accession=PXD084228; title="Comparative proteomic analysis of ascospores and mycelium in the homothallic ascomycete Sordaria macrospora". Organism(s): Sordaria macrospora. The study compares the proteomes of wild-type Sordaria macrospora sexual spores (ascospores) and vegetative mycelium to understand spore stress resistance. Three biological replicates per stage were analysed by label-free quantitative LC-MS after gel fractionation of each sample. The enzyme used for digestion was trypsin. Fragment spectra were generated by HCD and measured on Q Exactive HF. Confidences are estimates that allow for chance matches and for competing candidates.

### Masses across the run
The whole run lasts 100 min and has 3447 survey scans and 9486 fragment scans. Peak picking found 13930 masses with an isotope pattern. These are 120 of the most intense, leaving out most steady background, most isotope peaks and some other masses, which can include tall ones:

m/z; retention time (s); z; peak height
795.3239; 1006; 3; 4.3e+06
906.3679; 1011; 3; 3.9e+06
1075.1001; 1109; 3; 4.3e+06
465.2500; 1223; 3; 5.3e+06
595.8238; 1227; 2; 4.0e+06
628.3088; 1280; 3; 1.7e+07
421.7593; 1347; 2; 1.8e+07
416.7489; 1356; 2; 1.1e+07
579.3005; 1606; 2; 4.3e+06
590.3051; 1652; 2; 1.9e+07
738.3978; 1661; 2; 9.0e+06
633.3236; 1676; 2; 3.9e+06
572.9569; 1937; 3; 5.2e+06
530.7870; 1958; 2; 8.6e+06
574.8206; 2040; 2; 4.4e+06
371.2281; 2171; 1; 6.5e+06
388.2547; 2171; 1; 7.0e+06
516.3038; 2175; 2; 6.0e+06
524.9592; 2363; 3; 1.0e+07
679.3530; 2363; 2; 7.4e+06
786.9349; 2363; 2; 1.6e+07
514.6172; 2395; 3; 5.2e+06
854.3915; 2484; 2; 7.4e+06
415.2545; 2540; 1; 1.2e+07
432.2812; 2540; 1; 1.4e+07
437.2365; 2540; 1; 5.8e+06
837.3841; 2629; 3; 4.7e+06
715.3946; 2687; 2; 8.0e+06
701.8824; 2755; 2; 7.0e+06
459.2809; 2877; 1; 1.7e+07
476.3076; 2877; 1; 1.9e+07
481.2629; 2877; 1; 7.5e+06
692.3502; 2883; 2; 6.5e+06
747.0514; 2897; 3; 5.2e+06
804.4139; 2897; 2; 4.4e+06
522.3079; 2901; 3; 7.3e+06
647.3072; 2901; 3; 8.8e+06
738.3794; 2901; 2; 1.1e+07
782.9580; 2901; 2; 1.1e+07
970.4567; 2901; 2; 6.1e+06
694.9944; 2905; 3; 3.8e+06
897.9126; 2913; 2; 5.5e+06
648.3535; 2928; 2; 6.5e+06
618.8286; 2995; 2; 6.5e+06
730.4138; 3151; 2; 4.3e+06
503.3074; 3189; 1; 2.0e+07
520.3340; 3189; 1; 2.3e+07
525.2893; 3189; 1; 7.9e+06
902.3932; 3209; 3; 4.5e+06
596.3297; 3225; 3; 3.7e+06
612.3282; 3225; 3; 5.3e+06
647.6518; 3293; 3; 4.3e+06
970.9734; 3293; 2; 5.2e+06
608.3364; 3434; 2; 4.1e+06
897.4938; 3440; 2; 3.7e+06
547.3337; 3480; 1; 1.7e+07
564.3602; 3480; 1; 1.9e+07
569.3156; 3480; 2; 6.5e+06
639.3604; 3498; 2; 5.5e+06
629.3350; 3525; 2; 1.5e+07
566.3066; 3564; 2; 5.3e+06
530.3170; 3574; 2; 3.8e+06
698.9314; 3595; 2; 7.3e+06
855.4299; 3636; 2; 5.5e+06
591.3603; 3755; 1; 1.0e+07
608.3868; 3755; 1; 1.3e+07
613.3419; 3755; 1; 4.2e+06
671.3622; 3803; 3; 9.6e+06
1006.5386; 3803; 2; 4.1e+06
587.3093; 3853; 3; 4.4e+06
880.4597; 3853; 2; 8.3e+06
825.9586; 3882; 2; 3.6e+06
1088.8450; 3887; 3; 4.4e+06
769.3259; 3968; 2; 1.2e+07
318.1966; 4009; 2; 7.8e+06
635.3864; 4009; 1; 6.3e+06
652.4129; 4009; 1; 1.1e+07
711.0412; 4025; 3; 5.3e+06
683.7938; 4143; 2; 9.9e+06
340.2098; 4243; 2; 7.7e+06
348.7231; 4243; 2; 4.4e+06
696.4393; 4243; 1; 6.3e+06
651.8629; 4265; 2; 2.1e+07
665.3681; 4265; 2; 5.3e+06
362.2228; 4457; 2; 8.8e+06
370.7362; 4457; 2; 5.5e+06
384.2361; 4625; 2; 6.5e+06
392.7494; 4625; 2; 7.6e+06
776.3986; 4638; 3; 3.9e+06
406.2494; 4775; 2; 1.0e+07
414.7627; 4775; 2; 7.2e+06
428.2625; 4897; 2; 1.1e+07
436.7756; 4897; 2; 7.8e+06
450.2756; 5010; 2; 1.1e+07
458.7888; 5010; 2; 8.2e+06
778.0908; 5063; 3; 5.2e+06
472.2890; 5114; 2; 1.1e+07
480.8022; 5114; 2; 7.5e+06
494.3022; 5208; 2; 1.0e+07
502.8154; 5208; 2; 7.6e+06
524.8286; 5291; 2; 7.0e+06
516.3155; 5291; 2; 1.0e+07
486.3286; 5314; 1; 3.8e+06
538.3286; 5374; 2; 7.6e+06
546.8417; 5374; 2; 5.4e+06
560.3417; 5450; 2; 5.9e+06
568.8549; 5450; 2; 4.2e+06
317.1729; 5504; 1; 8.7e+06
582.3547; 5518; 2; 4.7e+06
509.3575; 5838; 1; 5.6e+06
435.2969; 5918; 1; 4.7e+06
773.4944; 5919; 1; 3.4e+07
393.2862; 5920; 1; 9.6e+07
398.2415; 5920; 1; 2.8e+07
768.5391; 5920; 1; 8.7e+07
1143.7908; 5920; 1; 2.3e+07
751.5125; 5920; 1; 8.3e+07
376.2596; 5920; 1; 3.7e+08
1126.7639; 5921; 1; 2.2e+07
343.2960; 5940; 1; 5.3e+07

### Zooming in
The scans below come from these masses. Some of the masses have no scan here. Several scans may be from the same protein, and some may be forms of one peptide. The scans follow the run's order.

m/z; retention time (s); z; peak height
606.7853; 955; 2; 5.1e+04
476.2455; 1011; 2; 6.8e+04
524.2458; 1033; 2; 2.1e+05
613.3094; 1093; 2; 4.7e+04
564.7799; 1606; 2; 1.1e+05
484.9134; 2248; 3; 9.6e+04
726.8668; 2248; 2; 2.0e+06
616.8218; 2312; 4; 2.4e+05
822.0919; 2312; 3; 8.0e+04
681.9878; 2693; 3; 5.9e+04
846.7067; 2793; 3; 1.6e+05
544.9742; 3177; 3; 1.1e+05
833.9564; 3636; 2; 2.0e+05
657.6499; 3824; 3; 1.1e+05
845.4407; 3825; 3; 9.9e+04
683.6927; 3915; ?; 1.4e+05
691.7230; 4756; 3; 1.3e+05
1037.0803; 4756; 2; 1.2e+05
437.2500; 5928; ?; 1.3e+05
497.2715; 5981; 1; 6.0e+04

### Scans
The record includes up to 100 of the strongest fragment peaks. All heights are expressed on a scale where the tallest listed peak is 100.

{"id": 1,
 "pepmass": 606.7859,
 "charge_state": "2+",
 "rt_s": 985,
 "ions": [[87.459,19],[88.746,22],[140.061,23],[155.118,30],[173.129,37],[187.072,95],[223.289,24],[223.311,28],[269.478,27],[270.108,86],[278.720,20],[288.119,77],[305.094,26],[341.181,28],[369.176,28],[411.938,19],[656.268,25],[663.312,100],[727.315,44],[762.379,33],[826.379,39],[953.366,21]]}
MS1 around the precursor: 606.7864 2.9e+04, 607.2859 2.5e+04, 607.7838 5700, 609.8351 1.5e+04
Proposed sequence: GETVVAM[Oxidation]ASM[Oxidation]GK (high, 90%)
Source protein: Rieske domain-containing protein (SMACR_09295, A0A8S9A1D5)
Assigned peaks:
b2	187.072
b3-H2O	270.108
b3	288.119
b4-H2O	369.176
y6	656.268
y7-CH4SO	663.312
y7	727.315
y8-CH4SO	762.379
y8	826.379

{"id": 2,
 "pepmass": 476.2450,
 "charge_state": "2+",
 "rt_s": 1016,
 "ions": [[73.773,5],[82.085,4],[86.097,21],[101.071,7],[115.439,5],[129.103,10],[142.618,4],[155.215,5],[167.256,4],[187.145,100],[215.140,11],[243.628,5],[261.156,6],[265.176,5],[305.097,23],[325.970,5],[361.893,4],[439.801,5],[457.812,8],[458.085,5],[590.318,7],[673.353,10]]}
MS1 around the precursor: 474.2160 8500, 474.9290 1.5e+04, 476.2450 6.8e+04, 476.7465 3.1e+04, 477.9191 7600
Proposed sequence: TLM[Oxidation]TDLNK (high, 90%)
Source protein: Rieske domain-containing protein (SMACR_09295, A0A8S9A1D5)
Assigned peaks:
immonium L/I	86.097
y1-H2O	129.103
a2	187.145
b2	215.140
y2	261.156
y5	590.318
y6-CH4SO	673.353

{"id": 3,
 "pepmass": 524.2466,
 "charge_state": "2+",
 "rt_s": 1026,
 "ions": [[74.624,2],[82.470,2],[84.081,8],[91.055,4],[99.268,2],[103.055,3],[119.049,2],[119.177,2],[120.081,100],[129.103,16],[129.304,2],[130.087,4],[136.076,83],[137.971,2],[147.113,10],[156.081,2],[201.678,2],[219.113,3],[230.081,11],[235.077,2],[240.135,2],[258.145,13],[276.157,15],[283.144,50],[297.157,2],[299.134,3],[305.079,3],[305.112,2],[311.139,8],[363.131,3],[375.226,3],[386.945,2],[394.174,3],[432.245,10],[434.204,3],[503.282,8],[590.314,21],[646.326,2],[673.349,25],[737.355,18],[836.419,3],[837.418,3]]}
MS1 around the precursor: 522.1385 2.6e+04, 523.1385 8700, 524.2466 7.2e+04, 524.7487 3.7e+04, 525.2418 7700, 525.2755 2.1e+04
Proposed sequence: FYM[Oxidation]SAGVEK (very high, 99%)
Source protein: Rieske domain-containing protein (SMACR_09295, A0A8S9A1D5)
Assigned peaks:
immonium K-NH3	84.081
immonium F	120.081
y1-H2O	129.103
y1-NH3	130.087
immonium Y	136.076
y1	147.113
internal-M[Oxidation]S	235.077
y2-H2O	258.145
y2	276.157
a2	283.144
b2	311.139
internal-M[Oxidation]SAG	363.131
y3	375.226
b3-CH4SO	394.174
y4	432.245
y5	503.282
y6	590.314
y7-CH4SO	673.349
y7	737.355
y8-CH4SO	836.419
y8-CH4SO isotope	837.418

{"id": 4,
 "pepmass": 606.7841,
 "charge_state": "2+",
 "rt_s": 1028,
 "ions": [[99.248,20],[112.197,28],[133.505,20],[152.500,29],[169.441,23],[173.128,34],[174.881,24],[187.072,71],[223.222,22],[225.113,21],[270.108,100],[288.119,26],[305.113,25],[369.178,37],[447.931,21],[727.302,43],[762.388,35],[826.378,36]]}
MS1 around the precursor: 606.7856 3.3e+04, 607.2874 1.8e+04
The same precursor as scan 1. Shared peaks include that scan's b2, b3, y7 and y8.
Proposed sequence: GETVVAM[Oxidation]ASM[Oxidation]GK (high, 90%)
Source protein: Rieske domain-containing protein (SMACR_09295, A0A8S9A1D5)
Assigned peaks:
b2	187.072
b3-H2O	270.108
b3	288.119
b4-H2O	369.178
y7	727.302
y8	826.378

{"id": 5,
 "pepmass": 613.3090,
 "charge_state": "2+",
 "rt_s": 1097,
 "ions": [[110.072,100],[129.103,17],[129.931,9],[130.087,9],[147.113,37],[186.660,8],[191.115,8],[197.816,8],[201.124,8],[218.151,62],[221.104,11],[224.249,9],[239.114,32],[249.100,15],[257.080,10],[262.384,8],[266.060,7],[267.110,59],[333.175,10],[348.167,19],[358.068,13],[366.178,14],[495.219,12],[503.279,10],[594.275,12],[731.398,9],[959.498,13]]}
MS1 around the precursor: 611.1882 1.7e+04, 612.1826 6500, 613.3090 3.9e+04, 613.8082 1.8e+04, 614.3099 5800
Proposed sequence: HEVEVEGLDAK (very high, 99%)
Source protein: Rieske domain-containing protein (SMACR_09295, A0A8S9A1D5)
Assigned peaks:
immonium H	110.072
y1-H2O	129.103
y1-NH3	130.087
y1	147.113
y2-NH3	201.124
y2	218.151
a2	239.114
b2-H2O	249.100
b2	267.110
y3	333.175
b3-H2O	348.167
b3	366.178
b4	495.219
y5	503.279
y7	731.398
y9	959.498

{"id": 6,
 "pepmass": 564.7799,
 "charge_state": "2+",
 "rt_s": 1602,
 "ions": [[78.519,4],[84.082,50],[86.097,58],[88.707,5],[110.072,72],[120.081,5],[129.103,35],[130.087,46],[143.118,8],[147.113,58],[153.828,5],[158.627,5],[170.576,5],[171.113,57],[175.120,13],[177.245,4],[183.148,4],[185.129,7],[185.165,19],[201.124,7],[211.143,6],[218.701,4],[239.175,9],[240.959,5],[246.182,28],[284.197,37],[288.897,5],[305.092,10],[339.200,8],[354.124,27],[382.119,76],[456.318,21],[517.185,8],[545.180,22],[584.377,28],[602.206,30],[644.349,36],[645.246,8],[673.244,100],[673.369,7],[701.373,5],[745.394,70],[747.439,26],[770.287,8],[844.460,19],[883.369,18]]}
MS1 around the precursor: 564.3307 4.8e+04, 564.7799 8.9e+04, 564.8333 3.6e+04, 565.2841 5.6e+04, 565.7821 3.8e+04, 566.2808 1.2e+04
Proposed sequence: C[Pyro-carbamidomethyl]THYGAPLVK (moderate, 70%)
Source protein: Rieske domain-containing protein (SMACR_09295, A0A8S9A1D5), if the peptide is right
Assigned peaks:
immonium K-NH3	84.082
immonium L/I	86.097
immonium H	110.072
y1-H2O	129.103
y1-NH3	130.087
y1	147.113
internal-PL-CO	183.148
internal-PL	211.143
y2	246.182
a3	354.124
b3	382.119
y4	456.318
a4	517.185
b4	545.180
y6	584.377
b5	602.206
a6	645.246
b6	673.244
y7	747.439
b7	770.287
b8	883.369

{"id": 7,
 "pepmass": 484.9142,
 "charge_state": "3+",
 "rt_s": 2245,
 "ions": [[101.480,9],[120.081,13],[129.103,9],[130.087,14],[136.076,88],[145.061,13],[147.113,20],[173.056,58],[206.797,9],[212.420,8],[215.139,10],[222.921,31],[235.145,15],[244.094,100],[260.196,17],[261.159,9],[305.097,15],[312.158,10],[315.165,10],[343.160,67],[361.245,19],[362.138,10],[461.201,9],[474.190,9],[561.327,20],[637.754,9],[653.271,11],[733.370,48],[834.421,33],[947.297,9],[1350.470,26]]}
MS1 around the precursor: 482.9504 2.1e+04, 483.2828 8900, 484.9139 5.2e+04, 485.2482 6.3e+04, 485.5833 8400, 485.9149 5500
Proposed sequence: DGAVYITGDAETIK (very high, 99%)
Source protein: Rieske domain-containing protein (SMACR_09295, A0A8S9A1D5)
Assigned peaks:
y1-H2O	129.103
y1-NH3	130.087
immonium Y	136.076
a2	145.061
y1	147.113
b2	173.056
internal-IT	215.139
b3	244.094
y2	260.196
a4	315.165
b4	343.160
y3	361.245
y5	561.327
y7	733.370
y8	834.421

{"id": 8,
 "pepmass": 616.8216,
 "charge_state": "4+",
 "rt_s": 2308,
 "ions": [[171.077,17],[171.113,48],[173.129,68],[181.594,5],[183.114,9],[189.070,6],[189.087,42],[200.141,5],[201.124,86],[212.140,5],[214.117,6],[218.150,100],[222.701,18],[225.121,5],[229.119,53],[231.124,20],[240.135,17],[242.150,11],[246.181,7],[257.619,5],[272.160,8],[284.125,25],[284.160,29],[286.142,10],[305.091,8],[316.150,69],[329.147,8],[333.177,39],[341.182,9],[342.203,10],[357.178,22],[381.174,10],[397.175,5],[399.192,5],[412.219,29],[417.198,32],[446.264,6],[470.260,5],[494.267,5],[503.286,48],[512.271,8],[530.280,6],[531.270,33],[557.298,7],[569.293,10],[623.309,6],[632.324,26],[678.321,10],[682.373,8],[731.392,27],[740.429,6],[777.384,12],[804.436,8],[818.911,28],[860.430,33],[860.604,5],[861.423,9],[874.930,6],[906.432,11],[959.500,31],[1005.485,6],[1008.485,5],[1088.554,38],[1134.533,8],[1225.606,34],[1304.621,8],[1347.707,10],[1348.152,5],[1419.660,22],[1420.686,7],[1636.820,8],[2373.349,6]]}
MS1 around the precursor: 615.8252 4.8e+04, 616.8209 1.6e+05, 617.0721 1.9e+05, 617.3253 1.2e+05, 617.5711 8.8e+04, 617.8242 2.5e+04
Relative to scan 5, this peptide measures about 1238.65 Da heavier. Shared peaks include scan 5's y2, y3, y5, y7 and y9.
Proposed sequence: GITSLDLQPGEKHEVEVEGLDAK (very high, 99%)
Source protein: Rieske domain-containing protein (SMACR_09295, A0A8S9A1D5)
Assigned peaks:
internal-TS-H2O	171.077
b2	171.113
internal-TS	189.087
y2-H2O	200.141
y2-NH3	201.124
y2	218.150
internal-LD	229.119
internal-LQ	242.150
b3	272.160
internal-PGE	284.125
internal-VEG	286.142
y3-NH3	316.150
y3	333.177
b4-H2O	341.182
internal-LDL	342.203
internal-DLQ	357.178
internal-PGEK	412.219
internal-TSLD	417.198
y4	446.264
internal-LDLQ	470.260
y5	503.286
b6-H2O	569.293
y6	632.324
internal-PGEKHE	678.321
b7-H2O	682.373
y7	731.392
y15++	818.911
y8	860.430
y9	959.500
y10	1088.554
y11	1225.606
y15	1636.820

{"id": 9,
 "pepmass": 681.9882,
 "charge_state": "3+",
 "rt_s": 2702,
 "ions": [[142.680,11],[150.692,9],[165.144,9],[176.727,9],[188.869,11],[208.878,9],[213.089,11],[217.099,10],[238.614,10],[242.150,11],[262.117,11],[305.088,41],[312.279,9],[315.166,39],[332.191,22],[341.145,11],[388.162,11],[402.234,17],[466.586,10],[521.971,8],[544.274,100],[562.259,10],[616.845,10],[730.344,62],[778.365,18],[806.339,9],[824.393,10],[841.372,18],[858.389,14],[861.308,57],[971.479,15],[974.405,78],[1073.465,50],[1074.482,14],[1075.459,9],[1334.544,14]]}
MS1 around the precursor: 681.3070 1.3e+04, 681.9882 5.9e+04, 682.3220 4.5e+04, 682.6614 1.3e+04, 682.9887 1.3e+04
Proposed sequence: SYHGWDDLVLQGEPDQGK (high, 90%)
Source protein: Rieske domain-containing protein (SMACR_09295, A0A8S9A1D5)
Assigned peaks:
internal-PD	213.089
internal-LQ	242.150
y3-NH3	315.166
y3	332.191
internal-PDQ	341.145
b3	388.162
y5	544.274
y7	730.344
y8-NH3	841.372
y8	858.389
b7	861.308
y9	971.479
b8	974.405
b9	1073.465

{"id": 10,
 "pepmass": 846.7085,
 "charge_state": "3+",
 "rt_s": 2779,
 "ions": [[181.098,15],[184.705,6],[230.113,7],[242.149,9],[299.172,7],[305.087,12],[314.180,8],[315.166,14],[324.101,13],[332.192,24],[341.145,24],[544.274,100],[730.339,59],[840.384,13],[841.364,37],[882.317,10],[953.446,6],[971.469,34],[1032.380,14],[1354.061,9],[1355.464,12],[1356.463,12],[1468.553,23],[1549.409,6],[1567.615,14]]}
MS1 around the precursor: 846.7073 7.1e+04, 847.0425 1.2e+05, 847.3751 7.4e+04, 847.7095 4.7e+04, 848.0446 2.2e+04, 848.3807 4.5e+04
Relative to scan 9, the neutral mass is about 494.16 Da heavier. The peaks in common include that scan's y3, y5, y7 and y9. Moved by the same mass: scan 9's b3 to 882.317 (b7 here), b7 to 1355.464 (b11 here), b8 to 1468.553 (b12 here), b9 to 1567.615 (b13 here).
Proposed sequence: YC[Carbamidomethyl]GNSYHGWDDLVLQGEPDQGK (high, 90%)
Source protein: Rieske domain-containing protein (SMACR_09295, A0A8S9A1D5)
Assigned peaks:
internal-LQ	242.149
internal-LQG	299.172
y3-H2O	314.180
y3-NH3	315.166
b2	324.101
y3	332.192
internal-PDQ	341.145
y5	544.274
y7	730.339
y8-H2O	840.384
y8-NH3	841.364
b7	882.317
y9	971.469
b11	1355.464
b11 isotope	1356.463
b12	1468.553
b13	1567.615

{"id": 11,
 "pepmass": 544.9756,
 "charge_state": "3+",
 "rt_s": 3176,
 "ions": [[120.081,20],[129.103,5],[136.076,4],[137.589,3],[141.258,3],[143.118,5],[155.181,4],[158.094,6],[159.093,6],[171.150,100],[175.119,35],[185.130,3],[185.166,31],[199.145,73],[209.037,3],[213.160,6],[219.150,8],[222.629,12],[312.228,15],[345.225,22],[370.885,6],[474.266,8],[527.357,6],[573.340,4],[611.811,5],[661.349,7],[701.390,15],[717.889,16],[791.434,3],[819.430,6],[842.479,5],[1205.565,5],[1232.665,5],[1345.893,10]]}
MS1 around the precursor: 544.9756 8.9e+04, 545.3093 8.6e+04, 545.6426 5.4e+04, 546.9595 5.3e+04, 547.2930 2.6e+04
Proposed sequence: unassigned

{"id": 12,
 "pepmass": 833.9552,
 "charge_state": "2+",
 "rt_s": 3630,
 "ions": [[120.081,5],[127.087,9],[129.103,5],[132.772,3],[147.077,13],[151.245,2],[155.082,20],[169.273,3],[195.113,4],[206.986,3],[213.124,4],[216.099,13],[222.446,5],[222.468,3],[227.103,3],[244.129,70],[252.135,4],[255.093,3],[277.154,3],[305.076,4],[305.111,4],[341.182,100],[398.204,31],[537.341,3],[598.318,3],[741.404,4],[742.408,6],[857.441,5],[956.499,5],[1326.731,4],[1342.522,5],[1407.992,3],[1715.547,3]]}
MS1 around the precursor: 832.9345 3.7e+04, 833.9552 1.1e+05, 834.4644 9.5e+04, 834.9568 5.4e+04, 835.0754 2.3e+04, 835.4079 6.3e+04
Proposed sequence: SQLKDGLDVLSLGPPQ (very high, 99%)
Source protein: Rieske domain-containing protein (SMACR_09295, A0A8S9A1D5)
Assigned peaks:
internal-GP-CO	127.087
y1	147.077
internal-GP	155.082
internal-PP	195.113
b2	216.099
y2-NH3	227.103
y2	244.129
internal-GPP	252.135
y3	341.182
y4	398.204
y6	598.318
b7	742.408
b8	857.441
b9	956.499
b13	1326.731

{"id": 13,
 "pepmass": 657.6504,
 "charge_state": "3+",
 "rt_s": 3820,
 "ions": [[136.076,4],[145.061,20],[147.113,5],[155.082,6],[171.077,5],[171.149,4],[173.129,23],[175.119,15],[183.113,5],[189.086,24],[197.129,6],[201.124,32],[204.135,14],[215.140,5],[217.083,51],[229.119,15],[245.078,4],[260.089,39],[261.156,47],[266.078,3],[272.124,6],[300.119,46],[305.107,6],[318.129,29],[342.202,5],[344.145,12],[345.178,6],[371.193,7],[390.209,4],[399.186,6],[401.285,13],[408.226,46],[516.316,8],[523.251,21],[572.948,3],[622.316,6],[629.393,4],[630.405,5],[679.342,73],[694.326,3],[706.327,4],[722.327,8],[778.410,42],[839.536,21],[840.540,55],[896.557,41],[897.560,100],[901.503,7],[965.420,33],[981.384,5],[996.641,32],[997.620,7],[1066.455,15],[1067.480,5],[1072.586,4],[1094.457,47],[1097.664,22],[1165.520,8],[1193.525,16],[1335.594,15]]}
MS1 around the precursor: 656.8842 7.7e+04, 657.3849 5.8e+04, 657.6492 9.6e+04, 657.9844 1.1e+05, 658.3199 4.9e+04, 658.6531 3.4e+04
Proposed sequence: SGDIDIVQDEVVGVDFGGK and a sodium ion in place of a proton (+21.982 Da), position not fixed by the fragments (high, 90%)
Source protein: Rieske domain-containing protein (SMACR_09295, A0A8S9A1D5)
Assigned peaks:
b2	145.061
y1	147.113
y2	204.135
b3	260.089
y3	261.156
internal-GVD	272.124
internal-DEV	344.145
internal-VGVD	371.193
y4	408.226
y5	523.251
y6	622.316
y7	679.342
b7	722.327
y8	778.410
b9	965.420
b10	1094.457
b11	1193.525

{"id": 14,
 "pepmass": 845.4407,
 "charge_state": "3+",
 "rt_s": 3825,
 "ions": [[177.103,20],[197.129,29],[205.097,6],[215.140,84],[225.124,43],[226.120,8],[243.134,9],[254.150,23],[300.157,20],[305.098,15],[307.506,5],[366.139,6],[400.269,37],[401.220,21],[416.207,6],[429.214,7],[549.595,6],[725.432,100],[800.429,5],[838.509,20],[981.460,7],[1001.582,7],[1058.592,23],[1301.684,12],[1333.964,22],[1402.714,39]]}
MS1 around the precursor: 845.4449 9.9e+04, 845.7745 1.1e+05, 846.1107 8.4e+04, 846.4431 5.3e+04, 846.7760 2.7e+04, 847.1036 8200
Proposed sequence: ELGFAGPVTM[Oxidation]ITNEGYLPIDRPK (high, 90%)
Source protein: Rieske domain-containing protein (SMACR_09295, A0A8S9A1D5)
Assigned peaks:
internal-GF-CO	177.103
internal-PV	197.129
internal-GF	205.097
a2	215.140
b2-H2O	225.124
internal-AGP	226.120
b2	243.134
internal-GPV	254.150
b3	300.157
y3	400.269
b4-H2O	429.214
y6	725.432
y7	838.509
y8	1001.582
y9	1058.592
y11	1301.684
y12	1402.714

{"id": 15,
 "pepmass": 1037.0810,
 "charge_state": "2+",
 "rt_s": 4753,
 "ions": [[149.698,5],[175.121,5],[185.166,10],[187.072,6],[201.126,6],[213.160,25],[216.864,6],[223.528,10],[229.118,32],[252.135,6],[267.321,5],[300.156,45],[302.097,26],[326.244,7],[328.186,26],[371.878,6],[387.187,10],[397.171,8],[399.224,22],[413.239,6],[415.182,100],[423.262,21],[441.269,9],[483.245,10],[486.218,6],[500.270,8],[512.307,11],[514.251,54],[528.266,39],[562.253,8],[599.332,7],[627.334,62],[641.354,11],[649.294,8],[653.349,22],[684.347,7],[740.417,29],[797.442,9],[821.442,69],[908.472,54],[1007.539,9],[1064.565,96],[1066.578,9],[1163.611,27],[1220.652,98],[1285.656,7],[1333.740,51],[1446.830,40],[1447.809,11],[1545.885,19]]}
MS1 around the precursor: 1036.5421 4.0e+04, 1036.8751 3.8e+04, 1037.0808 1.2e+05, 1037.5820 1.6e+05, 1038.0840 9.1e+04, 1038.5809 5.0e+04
Proposed sequence: LDADIVILGVGVSPATEYLK (very high, 99%)
Source protein: Rieske domain-containing protein (SMACR_09295, A0A8S9A1D5)
Assigned peaks:
internal-IV-CO	185.166
internal-DA	187.072
a2	201.126
internal-IV	213.160
b2	229.118
b3	300.156
internal-DAD	302.097
internal-IVI	326.244
internal-DIV	328.186
a4	387.187
b4-H2O	397.171
internal-ADIV	399.224
b4	415.182
y3	423.262
internal-DIVI	441.269
a5	500.270
b5	528.266
internal-PATEY	562.253
b6	627.334
y5	653.349
b7	740.417
y7	821.442
y8	908.472
y9	1007.539
y10	1064.565
y12	1220.652
y13	1333.740
y14	1446.830
y15	1545.885

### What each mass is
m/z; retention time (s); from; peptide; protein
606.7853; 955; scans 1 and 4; GETVVAM[Oxidation]ASM[Oxidation]GK; Rieske domain-containing protein (A0A8S9A1D5)
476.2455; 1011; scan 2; TLM[Oxidation]TDLNK; Rieske domain-containing protein (A0A8S9A1D5)
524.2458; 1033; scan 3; FYM[Oxidation]SAGVEK; Rieske domain-containing protein (A0A8S9A1D5)
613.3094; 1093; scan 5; HEVEVEGLDAK; Rieske domain-containing protein (A0A8S9A1D5)
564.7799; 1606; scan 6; C[Pyro-carbamidomethyl]THYGAPLVK (uncertain); Rieske domain-containing protein (A0A8S9A1D5), if the peptide is right
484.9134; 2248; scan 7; DGAVYITGDAETIK; Rieske domain-containing protein (A0A8S9A1D5)
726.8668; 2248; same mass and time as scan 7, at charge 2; DGAVYITGDAETIK; Rieske domain-containing protein (A0A8S9A1D5)
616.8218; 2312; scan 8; GITSLDLQPGEKHEVEVEGLDAK; Rieske domain-containing protein (A0A8S9A1D5)
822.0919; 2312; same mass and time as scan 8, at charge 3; GITSLDLQPGEKHEVEVEGLDAK; Rieske domain-containing protein (A0A8S9A1D5)
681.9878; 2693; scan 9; SYHGWDDLVLQGEPDQGK; Rieske domain-containing protein (A0A8S9A1D5)
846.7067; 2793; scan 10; YC[Carbamidomethyl]GNSYHGWDDLVLQGEPDQGK; Rieske domain-containing protein (A0A8S9A1D5)
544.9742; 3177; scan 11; unlabelled; -
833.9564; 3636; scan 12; SQLKDGLDVLSLGPPQ; Rieske domain-containing protein (A0A8S9A1D5)
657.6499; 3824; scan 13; SGDIDIVQDEVVGVDFGGK with a sodium ion in place of a proton (+21.982 Da) (unlocalised); Rieske domain-containing protein (A0A8S9A1D5)
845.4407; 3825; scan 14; ELGFAGPVTM[Oxidation]ITNEGYLPIDRPK; Rieske domain-containing protein (A0A8S9A1D5)
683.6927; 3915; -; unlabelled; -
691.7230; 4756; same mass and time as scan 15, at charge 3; LDADIVILGVGVSPATEYLK; Rieske domain-containing protein (A0A8S9A1D5)
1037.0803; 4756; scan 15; LDADIVILGVGVSPATEYLK; Rieske domain-containing protein (A0A8S9A1D5)
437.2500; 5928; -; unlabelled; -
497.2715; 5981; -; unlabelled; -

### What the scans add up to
- Scans 1, 2, 3, 4, 5, 7, 8, 9, 10, 12, 13, 14 and 15: 12 peptides of Rieske domain-containing protein (SMACR_09295, A0A8S9A1D5). These scans cover residues 63-85, 154-167, 206-228, 232-239, 250-268, 383-391, 413-432, 523-544, 552-563 and 583-598 of its 598 residues. Scan 6 may belong here too.